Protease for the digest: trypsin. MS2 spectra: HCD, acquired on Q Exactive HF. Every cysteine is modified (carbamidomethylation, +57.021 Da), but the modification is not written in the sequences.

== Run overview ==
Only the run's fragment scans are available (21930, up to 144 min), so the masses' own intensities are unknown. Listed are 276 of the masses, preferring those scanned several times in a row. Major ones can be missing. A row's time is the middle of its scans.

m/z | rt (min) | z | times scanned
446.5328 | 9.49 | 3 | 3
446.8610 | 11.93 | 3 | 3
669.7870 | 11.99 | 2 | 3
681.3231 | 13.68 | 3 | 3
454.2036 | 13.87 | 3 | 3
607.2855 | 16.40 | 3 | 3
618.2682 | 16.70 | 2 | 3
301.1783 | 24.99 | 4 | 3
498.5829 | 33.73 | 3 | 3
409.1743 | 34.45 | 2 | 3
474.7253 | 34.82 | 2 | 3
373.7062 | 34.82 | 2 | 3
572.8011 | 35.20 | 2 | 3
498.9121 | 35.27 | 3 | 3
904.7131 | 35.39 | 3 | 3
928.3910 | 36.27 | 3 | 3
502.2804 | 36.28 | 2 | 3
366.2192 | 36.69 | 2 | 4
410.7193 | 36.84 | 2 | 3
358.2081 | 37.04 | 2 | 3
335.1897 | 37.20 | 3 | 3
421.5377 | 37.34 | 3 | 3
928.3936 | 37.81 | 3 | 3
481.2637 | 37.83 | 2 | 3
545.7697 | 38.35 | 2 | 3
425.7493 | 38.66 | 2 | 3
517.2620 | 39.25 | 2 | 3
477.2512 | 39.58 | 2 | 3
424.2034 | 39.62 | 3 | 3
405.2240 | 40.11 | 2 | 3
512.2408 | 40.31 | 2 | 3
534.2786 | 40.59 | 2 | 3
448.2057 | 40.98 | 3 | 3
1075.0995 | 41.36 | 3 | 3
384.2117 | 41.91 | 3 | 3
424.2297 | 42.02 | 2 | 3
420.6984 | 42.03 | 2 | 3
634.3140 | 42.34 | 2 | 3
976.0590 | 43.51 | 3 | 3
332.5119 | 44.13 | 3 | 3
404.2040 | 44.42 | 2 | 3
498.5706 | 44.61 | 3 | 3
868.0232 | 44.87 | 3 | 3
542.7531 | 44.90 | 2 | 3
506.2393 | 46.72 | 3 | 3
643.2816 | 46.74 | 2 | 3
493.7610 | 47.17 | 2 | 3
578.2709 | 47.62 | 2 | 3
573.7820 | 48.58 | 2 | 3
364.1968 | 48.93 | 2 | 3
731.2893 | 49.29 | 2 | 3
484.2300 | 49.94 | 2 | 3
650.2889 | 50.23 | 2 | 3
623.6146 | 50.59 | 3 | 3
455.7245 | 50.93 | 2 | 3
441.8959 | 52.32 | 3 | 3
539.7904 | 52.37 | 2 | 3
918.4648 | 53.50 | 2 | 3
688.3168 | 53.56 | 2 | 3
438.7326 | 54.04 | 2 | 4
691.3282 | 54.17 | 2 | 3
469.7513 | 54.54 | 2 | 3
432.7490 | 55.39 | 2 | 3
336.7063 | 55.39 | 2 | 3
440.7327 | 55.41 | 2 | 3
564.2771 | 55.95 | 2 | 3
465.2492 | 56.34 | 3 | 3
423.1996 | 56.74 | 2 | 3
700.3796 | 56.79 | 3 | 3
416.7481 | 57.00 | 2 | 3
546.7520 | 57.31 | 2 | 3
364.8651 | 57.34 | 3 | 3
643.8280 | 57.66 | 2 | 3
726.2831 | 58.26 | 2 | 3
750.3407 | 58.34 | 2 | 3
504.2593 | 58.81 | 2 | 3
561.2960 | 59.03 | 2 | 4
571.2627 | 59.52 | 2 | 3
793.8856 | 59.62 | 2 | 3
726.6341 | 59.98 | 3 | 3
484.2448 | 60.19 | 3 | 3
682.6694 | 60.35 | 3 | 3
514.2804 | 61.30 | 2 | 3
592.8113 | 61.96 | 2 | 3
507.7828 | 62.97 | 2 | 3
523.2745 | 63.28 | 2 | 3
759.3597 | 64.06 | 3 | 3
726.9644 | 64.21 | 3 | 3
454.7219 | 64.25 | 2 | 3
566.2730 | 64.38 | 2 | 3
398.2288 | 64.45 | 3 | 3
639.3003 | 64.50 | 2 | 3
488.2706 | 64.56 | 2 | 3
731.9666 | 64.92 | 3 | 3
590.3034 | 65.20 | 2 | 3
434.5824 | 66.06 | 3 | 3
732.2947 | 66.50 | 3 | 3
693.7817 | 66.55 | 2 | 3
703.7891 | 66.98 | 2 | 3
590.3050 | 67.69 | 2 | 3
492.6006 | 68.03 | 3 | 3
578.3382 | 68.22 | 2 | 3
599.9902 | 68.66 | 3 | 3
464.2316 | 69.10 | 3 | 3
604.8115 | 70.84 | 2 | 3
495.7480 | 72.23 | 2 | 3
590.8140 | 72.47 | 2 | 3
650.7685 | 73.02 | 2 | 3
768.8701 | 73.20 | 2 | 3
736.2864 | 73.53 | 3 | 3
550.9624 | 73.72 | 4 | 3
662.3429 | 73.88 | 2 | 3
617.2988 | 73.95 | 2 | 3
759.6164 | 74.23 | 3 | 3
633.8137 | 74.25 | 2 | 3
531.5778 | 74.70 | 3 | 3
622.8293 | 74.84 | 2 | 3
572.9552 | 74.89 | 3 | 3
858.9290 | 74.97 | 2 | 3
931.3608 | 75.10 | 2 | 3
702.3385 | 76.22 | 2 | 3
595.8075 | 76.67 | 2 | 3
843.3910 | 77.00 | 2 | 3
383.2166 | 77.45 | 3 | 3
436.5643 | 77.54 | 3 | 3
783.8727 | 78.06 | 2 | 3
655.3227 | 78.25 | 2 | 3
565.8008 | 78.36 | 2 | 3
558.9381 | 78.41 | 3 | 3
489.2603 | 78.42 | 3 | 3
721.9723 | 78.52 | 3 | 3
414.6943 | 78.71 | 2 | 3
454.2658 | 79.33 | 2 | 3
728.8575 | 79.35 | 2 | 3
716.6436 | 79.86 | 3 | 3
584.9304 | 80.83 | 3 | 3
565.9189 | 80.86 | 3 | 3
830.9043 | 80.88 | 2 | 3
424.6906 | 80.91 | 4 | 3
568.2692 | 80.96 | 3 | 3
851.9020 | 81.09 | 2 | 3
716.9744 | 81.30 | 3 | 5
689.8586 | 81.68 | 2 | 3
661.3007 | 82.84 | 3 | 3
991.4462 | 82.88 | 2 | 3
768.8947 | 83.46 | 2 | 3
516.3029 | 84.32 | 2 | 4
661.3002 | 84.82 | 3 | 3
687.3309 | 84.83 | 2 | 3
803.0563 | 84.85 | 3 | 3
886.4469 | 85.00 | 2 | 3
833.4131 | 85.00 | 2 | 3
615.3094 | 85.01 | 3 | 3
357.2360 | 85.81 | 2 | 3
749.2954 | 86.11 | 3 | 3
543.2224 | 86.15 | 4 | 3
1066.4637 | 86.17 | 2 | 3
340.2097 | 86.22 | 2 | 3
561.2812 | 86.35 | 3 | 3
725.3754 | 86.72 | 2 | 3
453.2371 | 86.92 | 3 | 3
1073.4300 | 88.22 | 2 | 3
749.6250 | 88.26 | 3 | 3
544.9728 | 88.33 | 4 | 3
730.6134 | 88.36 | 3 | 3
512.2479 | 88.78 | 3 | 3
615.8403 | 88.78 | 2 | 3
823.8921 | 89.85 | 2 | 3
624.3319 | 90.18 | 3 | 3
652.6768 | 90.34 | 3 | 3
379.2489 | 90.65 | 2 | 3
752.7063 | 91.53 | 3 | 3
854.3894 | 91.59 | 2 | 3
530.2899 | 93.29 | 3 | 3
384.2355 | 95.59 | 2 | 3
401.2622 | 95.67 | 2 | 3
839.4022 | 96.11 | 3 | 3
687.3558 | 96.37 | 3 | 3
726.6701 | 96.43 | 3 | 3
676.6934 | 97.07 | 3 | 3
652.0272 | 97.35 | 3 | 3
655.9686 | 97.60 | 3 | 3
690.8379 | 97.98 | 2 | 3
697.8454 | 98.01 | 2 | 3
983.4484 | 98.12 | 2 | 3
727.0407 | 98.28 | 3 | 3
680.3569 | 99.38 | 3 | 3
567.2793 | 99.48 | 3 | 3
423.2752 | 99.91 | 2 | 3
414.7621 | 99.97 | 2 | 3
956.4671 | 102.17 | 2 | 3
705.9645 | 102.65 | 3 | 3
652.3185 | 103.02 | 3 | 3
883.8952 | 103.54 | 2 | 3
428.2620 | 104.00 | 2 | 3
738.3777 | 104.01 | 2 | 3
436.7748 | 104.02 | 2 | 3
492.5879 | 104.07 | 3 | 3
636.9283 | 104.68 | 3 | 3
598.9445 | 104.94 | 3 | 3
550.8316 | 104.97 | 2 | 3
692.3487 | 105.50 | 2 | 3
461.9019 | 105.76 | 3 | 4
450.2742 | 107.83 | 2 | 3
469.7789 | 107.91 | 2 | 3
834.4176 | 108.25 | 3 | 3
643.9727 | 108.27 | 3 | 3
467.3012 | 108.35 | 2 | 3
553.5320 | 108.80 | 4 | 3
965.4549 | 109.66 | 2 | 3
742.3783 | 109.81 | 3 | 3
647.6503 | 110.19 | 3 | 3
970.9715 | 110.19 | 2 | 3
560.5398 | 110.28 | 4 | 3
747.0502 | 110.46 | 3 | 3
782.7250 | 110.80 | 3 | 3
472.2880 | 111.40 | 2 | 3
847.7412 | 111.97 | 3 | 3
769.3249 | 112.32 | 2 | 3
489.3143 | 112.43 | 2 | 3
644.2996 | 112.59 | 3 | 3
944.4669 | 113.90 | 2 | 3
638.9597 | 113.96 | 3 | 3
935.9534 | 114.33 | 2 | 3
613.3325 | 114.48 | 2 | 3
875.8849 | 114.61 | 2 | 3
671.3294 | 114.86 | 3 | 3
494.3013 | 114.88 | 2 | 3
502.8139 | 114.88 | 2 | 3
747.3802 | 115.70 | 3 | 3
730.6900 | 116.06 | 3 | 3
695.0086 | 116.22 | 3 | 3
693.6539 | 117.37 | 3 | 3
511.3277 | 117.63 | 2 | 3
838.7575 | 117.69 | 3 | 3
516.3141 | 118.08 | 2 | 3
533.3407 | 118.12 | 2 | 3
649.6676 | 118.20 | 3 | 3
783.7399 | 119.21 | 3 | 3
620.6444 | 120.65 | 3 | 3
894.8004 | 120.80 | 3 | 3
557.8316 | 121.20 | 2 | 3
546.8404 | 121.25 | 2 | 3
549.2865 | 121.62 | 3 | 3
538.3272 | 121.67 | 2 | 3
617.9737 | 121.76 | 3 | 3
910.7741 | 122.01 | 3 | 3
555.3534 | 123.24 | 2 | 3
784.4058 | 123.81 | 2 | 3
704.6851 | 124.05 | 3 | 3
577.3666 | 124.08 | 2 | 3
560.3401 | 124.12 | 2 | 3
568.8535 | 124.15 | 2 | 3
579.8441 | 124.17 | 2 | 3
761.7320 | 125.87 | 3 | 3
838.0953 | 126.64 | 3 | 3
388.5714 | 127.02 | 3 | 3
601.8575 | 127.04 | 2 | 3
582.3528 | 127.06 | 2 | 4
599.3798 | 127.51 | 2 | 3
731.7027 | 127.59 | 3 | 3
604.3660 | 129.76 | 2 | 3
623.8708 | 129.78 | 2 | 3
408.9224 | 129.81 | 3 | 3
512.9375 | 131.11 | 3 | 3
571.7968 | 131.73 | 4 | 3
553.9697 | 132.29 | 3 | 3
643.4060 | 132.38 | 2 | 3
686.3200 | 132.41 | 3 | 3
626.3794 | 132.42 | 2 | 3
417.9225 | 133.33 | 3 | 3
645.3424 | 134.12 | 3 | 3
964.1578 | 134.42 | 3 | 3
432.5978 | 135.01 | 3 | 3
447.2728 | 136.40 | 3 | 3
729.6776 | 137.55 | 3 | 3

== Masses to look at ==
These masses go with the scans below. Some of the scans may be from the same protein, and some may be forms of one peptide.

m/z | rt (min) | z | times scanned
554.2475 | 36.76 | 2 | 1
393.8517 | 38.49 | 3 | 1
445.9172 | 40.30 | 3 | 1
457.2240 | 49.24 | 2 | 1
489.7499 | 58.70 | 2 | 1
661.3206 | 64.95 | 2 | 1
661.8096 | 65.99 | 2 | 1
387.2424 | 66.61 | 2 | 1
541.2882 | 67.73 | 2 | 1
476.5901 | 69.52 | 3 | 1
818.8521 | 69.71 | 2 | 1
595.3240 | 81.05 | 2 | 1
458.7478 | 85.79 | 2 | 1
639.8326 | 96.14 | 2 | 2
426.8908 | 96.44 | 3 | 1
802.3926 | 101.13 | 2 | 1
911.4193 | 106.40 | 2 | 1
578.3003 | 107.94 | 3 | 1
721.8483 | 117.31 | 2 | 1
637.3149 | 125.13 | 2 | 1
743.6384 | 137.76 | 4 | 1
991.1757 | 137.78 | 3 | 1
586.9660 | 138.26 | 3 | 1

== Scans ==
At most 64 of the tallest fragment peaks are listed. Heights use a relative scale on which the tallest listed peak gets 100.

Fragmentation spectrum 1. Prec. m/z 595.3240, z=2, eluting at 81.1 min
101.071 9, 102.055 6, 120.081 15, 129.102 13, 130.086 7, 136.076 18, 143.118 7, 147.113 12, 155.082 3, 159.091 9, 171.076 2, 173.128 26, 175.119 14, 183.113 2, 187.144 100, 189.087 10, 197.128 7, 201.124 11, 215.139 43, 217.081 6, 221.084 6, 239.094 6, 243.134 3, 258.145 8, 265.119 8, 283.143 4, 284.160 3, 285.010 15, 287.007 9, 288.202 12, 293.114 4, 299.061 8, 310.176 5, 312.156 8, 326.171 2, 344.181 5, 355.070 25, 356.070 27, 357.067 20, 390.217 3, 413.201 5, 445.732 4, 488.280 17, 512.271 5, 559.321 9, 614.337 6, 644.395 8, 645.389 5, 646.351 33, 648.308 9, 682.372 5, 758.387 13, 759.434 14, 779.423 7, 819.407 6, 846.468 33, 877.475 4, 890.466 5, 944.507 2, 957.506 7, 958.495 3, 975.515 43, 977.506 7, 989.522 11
Sequence: no confident match

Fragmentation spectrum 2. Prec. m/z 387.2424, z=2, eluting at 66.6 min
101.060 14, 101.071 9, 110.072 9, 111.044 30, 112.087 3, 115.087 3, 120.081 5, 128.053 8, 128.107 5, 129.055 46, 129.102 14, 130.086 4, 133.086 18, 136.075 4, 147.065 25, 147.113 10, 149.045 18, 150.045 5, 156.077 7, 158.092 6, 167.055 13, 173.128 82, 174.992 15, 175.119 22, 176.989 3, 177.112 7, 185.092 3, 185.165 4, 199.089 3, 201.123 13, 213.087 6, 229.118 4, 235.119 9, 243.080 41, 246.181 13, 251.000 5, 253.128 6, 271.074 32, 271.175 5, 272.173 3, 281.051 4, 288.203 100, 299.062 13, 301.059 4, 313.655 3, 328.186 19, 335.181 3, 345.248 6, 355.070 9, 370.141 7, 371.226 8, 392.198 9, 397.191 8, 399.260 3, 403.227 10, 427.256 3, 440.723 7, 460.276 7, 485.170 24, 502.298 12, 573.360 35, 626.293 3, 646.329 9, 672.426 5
Sequence: TVLDVVK
Probability correct: 99%
Fragment assignments: 129.102 = y1-18, 130.086 = y1-17, 147.113 = y1, 173.128 = a2, 201.123 = b2, 246.181 = y2, 328.186 = internal VLD, 345.248 = y3, 427.256 = internal VLDV, 460.276 = y4, 573.360 = y5, 672.426 = y6

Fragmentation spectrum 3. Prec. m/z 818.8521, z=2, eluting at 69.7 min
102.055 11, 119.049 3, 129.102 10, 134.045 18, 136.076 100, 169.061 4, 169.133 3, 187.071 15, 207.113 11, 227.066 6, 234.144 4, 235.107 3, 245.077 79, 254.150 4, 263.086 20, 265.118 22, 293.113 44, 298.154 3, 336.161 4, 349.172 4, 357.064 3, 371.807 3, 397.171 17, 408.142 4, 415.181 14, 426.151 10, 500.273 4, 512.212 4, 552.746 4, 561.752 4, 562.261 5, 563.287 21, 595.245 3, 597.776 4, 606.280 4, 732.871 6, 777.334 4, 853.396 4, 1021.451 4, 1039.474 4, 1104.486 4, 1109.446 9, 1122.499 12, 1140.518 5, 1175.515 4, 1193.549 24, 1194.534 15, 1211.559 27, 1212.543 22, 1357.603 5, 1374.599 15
Sequence: EGLDITSHGETAYED
Probability correct: 99%
Fragment assignments: 102.055 = a1, 134.045 = y1, 136.076 = immonium Y, 169.061 = b2-18, 187.071 = b2, 207.113 = internal AY-28, 235.107 = internal AY, 245.077 = y2-18, 263.086 = y2, 265.118 = internal YE-28, 293.113 = internal YE, 397.171 = b4-18, 408.142 = y3-18, 415.181 = b4, 426.151 = y3, 561.752 = b11-18(2+), 606.280 = b12(2+), 853.396 = b8, 1021.451 = b10-18, 1039.474 = b10, 1109.446 = y10, 1122.499 = b11-18, 1140.518 = b11, 1193.549 = b12-18, 1211.559 = b12, 1374.599 = b13

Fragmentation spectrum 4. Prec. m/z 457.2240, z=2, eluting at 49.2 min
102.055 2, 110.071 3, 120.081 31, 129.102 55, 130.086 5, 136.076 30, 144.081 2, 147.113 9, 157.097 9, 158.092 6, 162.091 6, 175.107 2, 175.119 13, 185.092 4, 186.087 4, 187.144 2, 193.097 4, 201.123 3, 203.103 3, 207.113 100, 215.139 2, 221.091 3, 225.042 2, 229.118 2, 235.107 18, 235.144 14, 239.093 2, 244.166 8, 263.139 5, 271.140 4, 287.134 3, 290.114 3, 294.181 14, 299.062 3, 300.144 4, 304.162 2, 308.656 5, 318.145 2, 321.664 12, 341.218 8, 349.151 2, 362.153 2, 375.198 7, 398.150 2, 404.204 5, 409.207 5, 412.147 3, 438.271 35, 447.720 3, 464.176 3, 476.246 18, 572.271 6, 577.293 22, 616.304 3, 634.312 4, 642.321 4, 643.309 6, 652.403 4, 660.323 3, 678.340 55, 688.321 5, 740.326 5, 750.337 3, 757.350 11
Sequence: GVNAYDFK
Probability correct: 99%
Fragment assignments: 120.081 = immonium F, 129.102 = a2, 130.086 = y1-17, 136.076 = immonium Y, 147.113 = y1, 157.097 = b2, 271.140 = b3, 294.181 = y2, 349.151 = internal NAY, 409.207 = y3, 464.176 = internal NAYD, 572.271 = y4, 643.309 = y5, 740.326 = y6-17, 757.350 = y6

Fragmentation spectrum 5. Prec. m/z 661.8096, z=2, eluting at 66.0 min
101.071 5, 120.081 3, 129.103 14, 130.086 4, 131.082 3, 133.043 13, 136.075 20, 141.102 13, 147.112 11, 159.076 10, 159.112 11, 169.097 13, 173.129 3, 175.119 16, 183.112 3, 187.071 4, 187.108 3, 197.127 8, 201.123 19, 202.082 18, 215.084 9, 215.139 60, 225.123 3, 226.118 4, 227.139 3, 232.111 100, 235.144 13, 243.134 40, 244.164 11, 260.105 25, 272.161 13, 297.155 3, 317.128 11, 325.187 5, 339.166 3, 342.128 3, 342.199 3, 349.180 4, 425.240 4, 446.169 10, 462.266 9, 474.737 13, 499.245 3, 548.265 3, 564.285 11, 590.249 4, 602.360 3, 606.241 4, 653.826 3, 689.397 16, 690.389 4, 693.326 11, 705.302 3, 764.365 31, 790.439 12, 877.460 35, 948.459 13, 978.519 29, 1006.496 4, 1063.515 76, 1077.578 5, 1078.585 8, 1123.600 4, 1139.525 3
Sequence: CVGELAENQFR
Probability correct: 99%
Fragment assignments: 101.071 = immonium Q, 120.081 = immonium F, 133.043 = a1, 159.076 = internal GE-28, 175.119 = y1, 187.071 = internal GE, 215.139 = internal EL-28, 225.123 = internal EL-18, 232.111 = a2, 243.134 = internal EL, 260.105 = b2, 317.128 = b3, 446.169 = b4, 564.285 = y4, 693.326 = y5, 764.365 = y6, 877.460 = y7, 1006.496 = y8, 1063.515 = y9

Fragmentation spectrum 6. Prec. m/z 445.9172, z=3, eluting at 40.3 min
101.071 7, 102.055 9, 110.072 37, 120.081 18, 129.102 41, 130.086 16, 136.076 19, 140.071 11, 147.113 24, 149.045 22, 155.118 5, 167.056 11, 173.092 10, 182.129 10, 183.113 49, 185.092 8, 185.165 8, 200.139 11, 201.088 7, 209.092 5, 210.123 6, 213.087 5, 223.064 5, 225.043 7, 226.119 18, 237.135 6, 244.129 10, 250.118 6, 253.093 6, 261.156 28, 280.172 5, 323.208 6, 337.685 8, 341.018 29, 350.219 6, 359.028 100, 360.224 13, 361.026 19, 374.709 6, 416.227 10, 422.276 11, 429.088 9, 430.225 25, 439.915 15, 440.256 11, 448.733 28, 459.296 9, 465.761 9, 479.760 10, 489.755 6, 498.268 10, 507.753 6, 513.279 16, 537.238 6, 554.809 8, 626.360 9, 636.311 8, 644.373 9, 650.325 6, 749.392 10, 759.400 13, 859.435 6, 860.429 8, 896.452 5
Sequence: QVLVHDGQVVNK
Probability correct: 99%
Fragment assignments: 101.071 = a1, 110.072 = immonium H, 129.102 = y1-18, 130.086 = y1-17, 147.113 = y1, 200.139 = a2, 210.123 = b2-18, 244.129 = y2-17, 261.156 = y2, 280.172 = b5-18(2+), 323.208 = b3-18, 337.685 = b6-18(2+), 350.219 = internal LVH, 360.224 = y3, 422.276 = b4-18, 430.225 = b8-18(2+), 439.915 = parent-18(3+), 448.733 = y8(2+), 459.296 = y4, 479.760 = b9-18(2+), 489.755 = y9-17(2+), 498.268 = y9(2+), 554.809 = y10(2+), 644.373 = y6, 749.392 = b7, 759.400 = y7, 859.435 = b8-18, 860.429 = b8-17, 896.452 = y8

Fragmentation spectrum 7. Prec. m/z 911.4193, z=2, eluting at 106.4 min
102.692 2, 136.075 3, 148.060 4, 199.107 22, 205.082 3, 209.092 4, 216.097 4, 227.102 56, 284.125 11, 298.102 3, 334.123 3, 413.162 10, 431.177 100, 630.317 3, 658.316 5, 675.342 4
Sequence: VGIQNYLQSQMEPEGE
Probability correct: 90%
Fragment assignments: 136.075 = immonium Y, 148.060 = y1, 199.107 = internal EP-28, 205.082 = y2, 209.092 = internal EP-18, 216.097 = internal QS, 227.102 = internal EP, 284.125 = internal PEG, 334.123 = y3, 413.162 = y4-18, 431.177 = y4, 658.316 = b6-17, 675.342 = b6

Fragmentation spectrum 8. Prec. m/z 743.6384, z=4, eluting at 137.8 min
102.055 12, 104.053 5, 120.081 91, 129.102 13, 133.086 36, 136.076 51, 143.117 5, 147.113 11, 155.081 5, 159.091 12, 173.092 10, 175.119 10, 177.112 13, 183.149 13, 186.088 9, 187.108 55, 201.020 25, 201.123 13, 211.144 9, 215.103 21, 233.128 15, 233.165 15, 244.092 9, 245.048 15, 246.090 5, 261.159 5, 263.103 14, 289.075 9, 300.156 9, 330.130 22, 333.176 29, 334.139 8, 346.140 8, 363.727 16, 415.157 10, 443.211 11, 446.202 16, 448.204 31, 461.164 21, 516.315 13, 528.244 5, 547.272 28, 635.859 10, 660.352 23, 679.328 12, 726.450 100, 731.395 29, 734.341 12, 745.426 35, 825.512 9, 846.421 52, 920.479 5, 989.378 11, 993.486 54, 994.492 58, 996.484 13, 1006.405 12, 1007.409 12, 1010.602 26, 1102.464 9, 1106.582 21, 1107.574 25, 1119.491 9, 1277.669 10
Sequence: DVDLFNKPEDIAVMNPYGQVPILVER
Probability correct: 90%
Fragment assignments: 102.055 = immonium E, 104.053 = immonium M, 120.081 = immonium F, 136.076 = immonium Y, 175.119 = y1, 187.108 = a2, 215.103 = b2, 300.156 = internal DIA, 330.130 = b3, 363.727 = y6(2+), 443.211 = b4, 446.202 = internal PYGQ, 516.315 = y4, 635.859 = y11(2+), 679.328 = b12(2+), 726.450 = y6, 825.512 = y7, 1010.602 = y9

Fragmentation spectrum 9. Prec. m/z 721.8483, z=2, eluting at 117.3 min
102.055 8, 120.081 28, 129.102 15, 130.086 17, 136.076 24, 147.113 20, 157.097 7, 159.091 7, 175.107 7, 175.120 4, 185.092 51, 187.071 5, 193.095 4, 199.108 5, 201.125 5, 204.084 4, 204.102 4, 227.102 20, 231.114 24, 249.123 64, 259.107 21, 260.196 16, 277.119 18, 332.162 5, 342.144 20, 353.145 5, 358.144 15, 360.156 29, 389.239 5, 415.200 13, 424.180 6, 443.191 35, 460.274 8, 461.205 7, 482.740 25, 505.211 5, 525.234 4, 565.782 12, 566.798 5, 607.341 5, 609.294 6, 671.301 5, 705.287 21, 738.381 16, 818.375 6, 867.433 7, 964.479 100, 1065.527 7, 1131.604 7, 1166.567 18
Sequence: EFTTPEMFAEIK
Probability correct: 99%
Fragment assignments: 102.055 = a1, 120.081 = immonium F, 129.102 = y1-18, 130.086 = y1-17, 147.113 = y1, 199.108 = internal TP, 227.102 = internal PE, 249.123 = a2, 259.107 = b2-18, 260.196 = y2, 277.119 = b2, 358.144 = internal PEM, 360.156 = b3-18, 389.239 = y3, 460.274 = y4, 461.205 = b4-18, 482.740 = y8(2+), 505.211 = internal PEMF, 607.341 = y5, 705.287 = internal PEMFAE, 738.381 = y6, 867.433 = y7, 964.479 = y8, 1065.527 = y9, 1166.567 = y10

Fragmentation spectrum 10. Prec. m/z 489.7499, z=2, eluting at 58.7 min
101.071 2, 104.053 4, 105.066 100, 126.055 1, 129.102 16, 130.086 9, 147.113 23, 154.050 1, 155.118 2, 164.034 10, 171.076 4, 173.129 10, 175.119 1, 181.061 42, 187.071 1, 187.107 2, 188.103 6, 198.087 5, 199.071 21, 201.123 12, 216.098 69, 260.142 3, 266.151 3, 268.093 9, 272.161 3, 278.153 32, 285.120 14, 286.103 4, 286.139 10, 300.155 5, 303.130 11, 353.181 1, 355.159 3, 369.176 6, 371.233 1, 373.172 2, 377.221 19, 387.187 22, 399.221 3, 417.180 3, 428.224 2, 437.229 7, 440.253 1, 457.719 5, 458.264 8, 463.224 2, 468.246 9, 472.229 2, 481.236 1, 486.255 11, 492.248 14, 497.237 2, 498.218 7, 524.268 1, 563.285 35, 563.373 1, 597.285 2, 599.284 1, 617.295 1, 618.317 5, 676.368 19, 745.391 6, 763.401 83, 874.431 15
Sequence: SQSIADVMK
Probability correct: 99%
Fragment assignments: 101.071 = immonium Q, 104.053 = immonium M, 129.102 = y1-18, 130.086 = y1-17, 147.113 = y1, 173.129 = internal SI-28, 187.071 = internal AD, 188.103 = a2, 198.087 = b2-18, 199.071 = b2-17, 201.123 = internal SI, 216.098 = b2, 260.142 = y2-18, 272.161 = internal SIA, 278.153 = y2, 285.120 = b3-18, 286.103 = b3-17, 286.139 = internal ADV, 300.155 = internal IAD, 303.130 = b3, 377.221 = y3, 387.187 = internal SIAD, 399.221 = internal IADV, 417.180 = internal ADVM, 437.229 = y8-18(2+), 481.236 = parent-17(2+), 492.248 = y4, 563.285 = y5, 676.368 = y6, 745.391 = y7-18, 763.401 = y7, 874.431 = y8-17

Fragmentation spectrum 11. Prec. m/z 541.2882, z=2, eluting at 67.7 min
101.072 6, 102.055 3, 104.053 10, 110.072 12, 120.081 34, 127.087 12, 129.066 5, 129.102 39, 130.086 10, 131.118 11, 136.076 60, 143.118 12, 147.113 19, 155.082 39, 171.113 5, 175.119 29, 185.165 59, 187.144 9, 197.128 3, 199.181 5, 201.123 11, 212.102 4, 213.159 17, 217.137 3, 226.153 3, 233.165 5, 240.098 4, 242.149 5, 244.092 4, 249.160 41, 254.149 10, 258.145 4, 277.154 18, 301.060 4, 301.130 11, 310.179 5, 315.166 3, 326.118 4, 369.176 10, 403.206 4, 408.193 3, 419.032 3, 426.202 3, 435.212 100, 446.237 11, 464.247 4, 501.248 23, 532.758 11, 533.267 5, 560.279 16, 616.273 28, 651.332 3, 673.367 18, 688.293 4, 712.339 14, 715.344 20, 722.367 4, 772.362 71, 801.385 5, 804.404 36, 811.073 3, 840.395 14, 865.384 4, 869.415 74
Sequence: IVPGVDYYR
Probability correct: 99%
Fragment assignments: 127.087 = internal PG-28, 136.076 = immonium Y, 155.082 = internal PG, 175.119 = y1, 185.165 = a2, 197.128 = internal VP, 213.159 = b2, 254.149 = internal VPG, 369.176 = internal PGVD, 426.202 = y7-18(2+), 435.212 = y7(2+), 501.248 = y3, 616.273 = y4, 715.344 = y5, 772.362 = y6, 869.415 = y7

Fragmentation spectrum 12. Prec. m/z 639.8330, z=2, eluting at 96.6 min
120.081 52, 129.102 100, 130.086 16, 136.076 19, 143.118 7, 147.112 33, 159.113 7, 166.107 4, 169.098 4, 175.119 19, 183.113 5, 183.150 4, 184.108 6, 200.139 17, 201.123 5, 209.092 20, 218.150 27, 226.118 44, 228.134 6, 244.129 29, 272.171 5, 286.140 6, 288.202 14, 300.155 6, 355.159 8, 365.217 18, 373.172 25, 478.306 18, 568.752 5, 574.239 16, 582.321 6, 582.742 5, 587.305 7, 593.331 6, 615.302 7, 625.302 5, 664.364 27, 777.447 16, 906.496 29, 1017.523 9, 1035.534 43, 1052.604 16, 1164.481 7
Sequence: DKEEIADLFAK
Probability correct: 99%
Fragment assignments: 120.081 = immonium F, 129.102 = y1-18, 130.086 = y1-17, 147.112 = y1, 200.139 = y2-18, 201.123 = y2-17, 218.150 = y2, 226.118 = b2-18, 244.129 = b2, 300.155 = internal IAD, 355.159 = b3-18, 365.217 = y3, 373.172 = b3, 478.306 = y4, 582.321 = y10(2+), 587.305 = a5, 593.331 = y5, 615.302 = b5, 664.364 = y6, 777.447 = y7, 906.496 = y8, 1017.523 = y9-18, 1035.534 = y9

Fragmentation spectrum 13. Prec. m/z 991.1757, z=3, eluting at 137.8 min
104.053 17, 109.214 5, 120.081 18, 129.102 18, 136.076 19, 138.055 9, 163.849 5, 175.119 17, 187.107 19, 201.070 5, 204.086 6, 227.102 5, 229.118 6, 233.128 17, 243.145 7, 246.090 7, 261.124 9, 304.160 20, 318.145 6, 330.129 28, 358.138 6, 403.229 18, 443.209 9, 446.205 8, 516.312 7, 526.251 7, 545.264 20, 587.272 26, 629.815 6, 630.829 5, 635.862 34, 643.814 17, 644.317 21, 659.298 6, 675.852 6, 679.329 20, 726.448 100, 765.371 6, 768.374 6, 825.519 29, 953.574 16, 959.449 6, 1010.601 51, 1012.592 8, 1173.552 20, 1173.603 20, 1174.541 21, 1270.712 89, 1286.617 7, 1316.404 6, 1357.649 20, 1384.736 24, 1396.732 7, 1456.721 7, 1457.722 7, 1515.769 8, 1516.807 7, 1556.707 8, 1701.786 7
The same neutral mass as scan 8, at another charge and at about the same time. The peaks in common include that scan's b4, b12(2+), y1, y4, y6, y7, y9 and y11(2+).
Sequence: DVDLFNKPEDIAVMNPYGQVPILVER
Probability correct: 99%
Fragment assignments: 104.053 = immonium M, 120.081 = immonium F, 136.076 = immonium Y, 175.119 = y1, 187.107 = a2, 227.102 = internal PE, 229.118 = internal DL, 233.128 = internal PY-28, 243.145 = internal NK, 246.090 = internal MN, 261.124 = internal PY, 304.160 = y2, 318.145 = internal PYG, 330.129 = b3, 403.229 = y3, 443.209 = b4, 446.205 = internal PYGQ, 516.312 = y4, 526.251 = internal PEDIA, 587.272 = b10(2+), 635.862 = y11(2+), 643.814 = b11(2+), 644.317 = b11(2+) isotope, 679.329 = b12(2+), 726.448 = y6, 825.519 = y7, 953.574 = y8, 1010.601 = y9, 1173.552 = b10, 1270.712 = y11, 1286.617 = b11, 1357.649 = b12, 1384.736 = y12, 1456.721 = b13, 1457.722 = b13 isotope, 1515.769 = y13, 1701.786 = b15

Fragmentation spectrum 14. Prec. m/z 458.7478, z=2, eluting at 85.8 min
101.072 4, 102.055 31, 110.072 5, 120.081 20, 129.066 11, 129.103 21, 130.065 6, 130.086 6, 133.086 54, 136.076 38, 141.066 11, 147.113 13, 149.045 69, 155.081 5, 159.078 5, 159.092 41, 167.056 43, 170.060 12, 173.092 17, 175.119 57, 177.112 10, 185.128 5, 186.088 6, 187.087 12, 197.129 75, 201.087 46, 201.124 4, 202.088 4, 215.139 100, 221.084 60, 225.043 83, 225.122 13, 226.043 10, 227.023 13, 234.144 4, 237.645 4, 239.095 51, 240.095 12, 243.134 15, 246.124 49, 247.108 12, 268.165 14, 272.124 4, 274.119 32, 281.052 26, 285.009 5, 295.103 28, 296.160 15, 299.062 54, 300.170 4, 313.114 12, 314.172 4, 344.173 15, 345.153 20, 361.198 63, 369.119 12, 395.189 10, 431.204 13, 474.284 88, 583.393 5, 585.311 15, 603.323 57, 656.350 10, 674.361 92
Sequence: ELAEIWR
Probability correct: 98%
Fragment assignments: 102.055 = a1, 159.092 = immonium W, 175.119 = y1, 215.139 = a2, 225.122 = b2-18, 243.134 = b2, 296.160 = b3-18, 314.172 = b3, 344.173 = y2-17, 361.198 = y2, 474.284 = y3, 585.311 = y4-18, 603.323 = y4, 656.350 = y5-18, 674.361 = y5

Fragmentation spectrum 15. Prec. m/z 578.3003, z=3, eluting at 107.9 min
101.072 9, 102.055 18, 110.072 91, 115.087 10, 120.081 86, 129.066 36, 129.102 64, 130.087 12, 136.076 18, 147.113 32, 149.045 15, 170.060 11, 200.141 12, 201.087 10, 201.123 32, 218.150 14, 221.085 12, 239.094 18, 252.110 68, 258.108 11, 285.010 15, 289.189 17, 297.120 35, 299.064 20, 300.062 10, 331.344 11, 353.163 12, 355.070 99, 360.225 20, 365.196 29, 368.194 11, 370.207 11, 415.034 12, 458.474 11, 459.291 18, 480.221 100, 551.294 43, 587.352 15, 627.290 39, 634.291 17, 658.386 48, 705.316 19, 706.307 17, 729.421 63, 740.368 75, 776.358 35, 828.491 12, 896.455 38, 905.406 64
Sequence: KQDDFAAEVAAQVAAAK
Probability correct: 99%
Fragment assignments: 101.072 = immonium Q, 102.055 = immonium E, 120.081 = b2-18(2+), 129.102 = y1-18, 130.087 = y1-17, 147.113 = y1, 200.141 = y2-18, 201.123 = y2-17, 218.150 = y2, 289.189 = y3, 353.163 = b6(2+), 360.225 = y4, 370.207 = internal VAAQ, 459.291 = y5, 587.352 = y6, 634.291 = b5, 658.386 = y7, 705.316 = b6, 729.421 = y8, 776.358 = b7, 828.491 = y9, 905.406 = b8

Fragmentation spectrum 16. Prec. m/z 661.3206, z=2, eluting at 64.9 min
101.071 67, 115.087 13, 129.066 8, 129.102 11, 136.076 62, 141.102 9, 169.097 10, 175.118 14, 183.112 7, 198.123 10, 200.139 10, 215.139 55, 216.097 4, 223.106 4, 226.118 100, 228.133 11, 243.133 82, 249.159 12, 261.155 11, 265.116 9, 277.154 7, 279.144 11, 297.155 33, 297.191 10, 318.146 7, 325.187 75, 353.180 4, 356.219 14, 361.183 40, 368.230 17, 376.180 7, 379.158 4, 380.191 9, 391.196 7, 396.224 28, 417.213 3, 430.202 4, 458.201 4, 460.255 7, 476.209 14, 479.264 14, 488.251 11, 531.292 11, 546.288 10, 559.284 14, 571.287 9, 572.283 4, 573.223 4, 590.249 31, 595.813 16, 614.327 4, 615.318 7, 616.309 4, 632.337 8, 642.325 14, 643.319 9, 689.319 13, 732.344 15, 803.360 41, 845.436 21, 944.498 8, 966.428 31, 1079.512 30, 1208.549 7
Sequence: IELYNVNN(deam)GER
Probability correct: 99%
Fragment assignments: 136.076 = immonium Y, 175.118 = y1, 215.139 = a2, 243.133 = b2, 356.219 = b3, 361.183 = y3, 391.196 = internal LYN, 458.201 = y4-18, 476.209 = y4, 573.223 = y5-17, 590.249 = y5, 615.318 = b5-18, 689.319 = y6, 803.360 = y7, 966.428 = y8, 1079.512 = y9, 1208.549 = y10

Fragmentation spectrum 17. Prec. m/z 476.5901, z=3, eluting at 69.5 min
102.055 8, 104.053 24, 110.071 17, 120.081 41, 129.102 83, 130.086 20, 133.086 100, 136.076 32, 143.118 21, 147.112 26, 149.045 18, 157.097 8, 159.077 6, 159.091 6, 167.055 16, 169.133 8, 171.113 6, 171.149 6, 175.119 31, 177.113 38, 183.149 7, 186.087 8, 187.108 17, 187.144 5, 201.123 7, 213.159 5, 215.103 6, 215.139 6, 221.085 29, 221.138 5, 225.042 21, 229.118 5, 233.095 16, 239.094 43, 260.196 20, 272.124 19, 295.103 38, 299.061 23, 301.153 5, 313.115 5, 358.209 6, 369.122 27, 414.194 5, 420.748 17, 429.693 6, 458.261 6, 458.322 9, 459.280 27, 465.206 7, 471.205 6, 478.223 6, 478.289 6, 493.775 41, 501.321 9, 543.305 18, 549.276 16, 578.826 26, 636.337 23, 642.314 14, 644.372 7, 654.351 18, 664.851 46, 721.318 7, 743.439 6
Sequence: VGDAVGAE(me)VDAVRR
Probability correct: 45%
Also possible: VGDAVGAEVD(me)AVRR, 35%
The peaks do not settle the modification site.
Fragment assignments for the leading candidate: 129.102 = a2, 157.097 = b2, 175.119 = y1, 272.124 = b3, 358.209 = y6(2+), 493.775 = y9(2+), 501.321 = y4, 543.305 = y10(2+), 578.826 = y11(2+), 636.337 = y12(2+), 664.851 = y13(2+)

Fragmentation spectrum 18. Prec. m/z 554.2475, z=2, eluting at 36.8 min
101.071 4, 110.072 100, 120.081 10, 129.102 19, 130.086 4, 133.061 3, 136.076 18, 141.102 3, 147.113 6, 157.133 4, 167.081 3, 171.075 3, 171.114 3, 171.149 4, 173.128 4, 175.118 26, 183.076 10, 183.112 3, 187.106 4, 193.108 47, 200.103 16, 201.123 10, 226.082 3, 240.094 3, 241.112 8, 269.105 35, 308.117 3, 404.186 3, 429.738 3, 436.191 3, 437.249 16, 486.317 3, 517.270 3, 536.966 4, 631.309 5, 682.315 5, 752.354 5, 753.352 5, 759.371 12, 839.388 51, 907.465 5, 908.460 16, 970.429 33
Sequence: HMSAEDVYR
Probability correct: 99%
Fragment assignments: 110.072 = immonium H, 136.076 = immonium Y, 175.118 = y1, 241.112 = a2, 269.105 = b2, 437.249 = y3, 752.354 = y6, 839.388 = y7, 970.429 = y8

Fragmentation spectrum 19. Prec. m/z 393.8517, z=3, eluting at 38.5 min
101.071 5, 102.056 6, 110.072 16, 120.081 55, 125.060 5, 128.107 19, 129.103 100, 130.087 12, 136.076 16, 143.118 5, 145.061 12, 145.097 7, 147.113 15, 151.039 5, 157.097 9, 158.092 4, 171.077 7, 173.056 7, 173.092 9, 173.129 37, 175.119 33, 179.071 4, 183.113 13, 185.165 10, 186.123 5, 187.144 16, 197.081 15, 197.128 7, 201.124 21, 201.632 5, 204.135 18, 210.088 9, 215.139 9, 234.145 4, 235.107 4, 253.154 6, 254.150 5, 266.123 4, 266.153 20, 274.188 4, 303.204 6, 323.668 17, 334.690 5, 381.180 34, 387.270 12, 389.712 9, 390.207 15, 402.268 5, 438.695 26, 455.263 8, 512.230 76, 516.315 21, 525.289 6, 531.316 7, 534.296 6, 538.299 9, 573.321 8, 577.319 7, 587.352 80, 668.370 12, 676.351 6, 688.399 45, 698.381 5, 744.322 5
Sequence: GVFDDDEARR
Probability correct: 99%
Fragment assignments: 102.056 = immonium E, 120.081 = immonium F, 129.103 = a2, 157.097 = b2, 158.092 = y1-17, 175.119 = y1, 201.632 = y3(2+), 266.153 = y4(2+), 323.668 = y5(2+), 381.180 = y6(2+), 438.695 = y7(2+), 512.230 = y8(2+), 744.322 = y6-17

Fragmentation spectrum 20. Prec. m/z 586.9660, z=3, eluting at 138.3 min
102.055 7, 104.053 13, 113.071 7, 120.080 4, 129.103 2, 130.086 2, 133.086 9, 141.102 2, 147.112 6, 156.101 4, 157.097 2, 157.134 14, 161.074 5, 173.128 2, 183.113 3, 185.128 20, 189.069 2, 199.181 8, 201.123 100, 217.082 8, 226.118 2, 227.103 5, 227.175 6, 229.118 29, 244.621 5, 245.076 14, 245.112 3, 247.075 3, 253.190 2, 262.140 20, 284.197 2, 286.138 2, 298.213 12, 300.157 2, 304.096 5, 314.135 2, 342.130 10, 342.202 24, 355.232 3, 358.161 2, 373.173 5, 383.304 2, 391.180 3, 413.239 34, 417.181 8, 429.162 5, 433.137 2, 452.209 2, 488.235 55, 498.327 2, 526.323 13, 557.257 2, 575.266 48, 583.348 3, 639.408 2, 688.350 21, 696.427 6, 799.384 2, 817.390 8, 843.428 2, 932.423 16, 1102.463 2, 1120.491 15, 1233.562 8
Sequence: DIIAILGMDELSPEDK
Probability correct: 99%
Fragment assignments: 102.055 = immonium E, 104.053 = immonium M, 129.103 = y1-18, 130.086 = y1-17, 147.112 = y1, 157.134 = internal IA-28, 161.074 = internal GM-28, 185.128 = internal IA, 189.069 = internal GM, 199.181 = internal II-28, 201.123 = a2, 217.082 = internal DE-28, 227.103 = internal PE, 227.175 = internal II, 229.118 = b2, 244.621 = y4(2+), 245.076 = internal DE, 245.112 = y2-17, 247.075 = internal MD, 262.140 = y2, 284.197 = internal ILG, 298.213 = internal IIA, 304.096 = internal GMD, 314.135 = internal SPE, 342.130 = internal PED, 342.202 = b3, 355.232 = internal AILG, 358.161 = internal DEL, 373.173 = y3-18, 391.180 = y3, 413.239 = b4, 417.181 = internal LGMD, 429.162 = internal SPED, 433.137 = internal GMDE, 488.235 = y4, 498.327 = a5, 526.323 = b5, 557.257 = y5-18, 575.266 = y5, 639.408 = b6, 688.350 = y6, 696.427 = b7, 799.384 = y7-18, 817.390 = y7, 932.423 = y8, 1102.463 = y10-18, 1120.491 = y10, 1233.562 = y11

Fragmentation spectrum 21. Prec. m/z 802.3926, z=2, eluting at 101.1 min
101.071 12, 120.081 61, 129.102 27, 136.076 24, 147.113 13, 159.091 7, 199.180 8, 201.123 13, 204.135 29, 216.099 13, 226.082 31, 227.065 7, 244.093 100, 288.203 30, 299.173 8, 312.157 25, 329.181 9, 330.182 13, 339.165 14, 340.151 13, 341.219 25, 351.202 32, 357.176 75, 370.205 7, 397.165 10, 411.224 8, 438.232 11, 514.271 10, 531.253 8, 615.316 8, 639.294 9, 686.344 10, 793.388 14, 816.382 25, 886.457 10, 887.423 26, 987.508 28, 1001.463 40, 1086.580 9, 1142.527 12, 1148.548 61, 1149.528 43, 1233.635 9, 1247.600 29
Sequence: QDIVFNASNTYFGK
Probability correct: 99%
Fragment assignments: 101.071 = a1, 120.081 = immonium F, 129.102 = y1-18, 136.076 = immonium Y, 147.113 = y1, 204.135 = y2, 216.099 = a2, 226.082 = b2-18, 227.065 = b2-17, 244.093 = b2, 329.181 = a3, 339.165 = b3-18, 340.151 = b3-17, 351.202 = y3, 357.176 = b3, 438.232 = b4-18, 514.271 = y4, 615.316 = y5, 793.388 = parent-18(2+), 816.382 = y7, 887.423 = y8, 1001.463 = y9, 1148.548 = y10, 1247.600 = y11

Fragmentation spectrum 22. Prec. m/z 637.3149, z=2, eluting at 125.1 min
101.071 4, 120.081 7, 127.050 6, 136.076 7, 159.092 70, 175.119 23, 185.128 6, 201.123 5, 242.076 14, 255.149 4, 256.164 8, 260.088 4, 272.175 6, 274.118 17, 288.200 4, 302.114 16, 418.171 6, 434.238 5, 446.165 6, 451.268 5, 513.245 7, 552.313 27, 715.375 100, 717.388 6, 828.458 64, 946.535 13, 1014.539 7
Sequence: GSDWLYTYLR
Probability correct: 99%
Fragment assignments: 127.050 = b2-18, 136.076 = immonium Y, 159.092 = immonium W, 175.119 = y1, 242.076 = b3-18, 260.088 = b3, 274.118 = internal DW-28, 288.200 = y2, 302.114 = internal DW, 418.171 = a4, 434.238 = y3-17, 446.165 = b4, 451.268 = y3, 552.313 = y4, 715.375 = y5, 828.458 = y6, 1014.539 = y7

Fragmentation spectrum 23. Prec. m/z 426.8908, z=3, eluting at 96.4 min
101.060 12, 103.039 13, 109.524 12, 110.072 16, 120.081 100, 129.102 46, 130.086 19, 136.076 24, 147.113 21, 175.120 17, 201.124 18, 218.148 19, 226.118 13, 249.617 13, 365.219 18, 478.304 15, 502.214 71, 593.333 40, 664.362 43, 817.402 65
Same neutral mass as scan 12, in a different charge state and at about the same time. Recurring here: scan 12's y1, y2, y3, y4, y5 and y6.
Sequence: DKEEIADLFAK
Probability correct: 99%
Fragment assignments: 120.081 = immonium F, 129.102 = y1-18, 130.086 = y1-17, 147.113 = y1, 201.124 = y2-17, 218.148 = y2, 226.118 = b2-18, 365.219 = y3, 478.304 = y4, 502.214 = b4, 593.333 = y5, 664.362 = y6

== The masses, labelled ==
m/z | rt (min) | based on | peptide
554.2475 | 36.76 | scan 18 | HMSAEDVYR
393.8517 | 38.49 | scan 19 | GVFDDDEARR
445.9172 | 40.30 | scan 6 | QVLVHDGQVVNK
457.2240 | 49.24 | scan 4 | GVNAYDFK
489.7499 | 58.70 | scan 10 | SQSIADVMK
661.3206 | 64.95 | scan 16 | IELYNVNN(deam)GER
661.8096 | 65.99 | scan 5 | CVGELAENQFR
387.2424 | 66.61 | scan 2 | TVLDVVK
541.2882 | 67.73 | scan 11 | IVPGVDYYR
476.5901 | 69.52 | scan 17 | VGDAVGAE(me)VDAVRR (only a guess)
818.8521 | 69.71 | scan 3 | EGLDITSHGETAYED
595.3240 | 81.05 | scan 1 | no label
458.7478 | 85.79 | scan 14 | ELAEIWR
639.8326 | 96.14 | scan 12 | DKEEIADLFAK
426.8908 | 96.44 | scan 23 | DKEEIADLFAK
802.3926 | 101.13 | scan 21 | QDIVFNASNTYFGK
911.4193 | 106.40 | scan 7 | VGIQNYLQSQMEPEGE
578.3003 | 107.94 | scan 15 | KQDDFAAEVAAQVAAAK
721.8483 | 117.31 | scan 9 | EFTTPEMFAEIK
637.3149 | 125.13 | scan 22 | GSDWLYTYLR
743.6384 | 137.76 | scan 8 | DVDLFNKPEDIAVMNPYGQVPILVER
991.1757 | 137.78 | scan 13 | DVDLFNKPEDIAVMNPYGQVPILVER
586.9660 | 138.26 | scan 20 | DIIAILGMDELSPEDK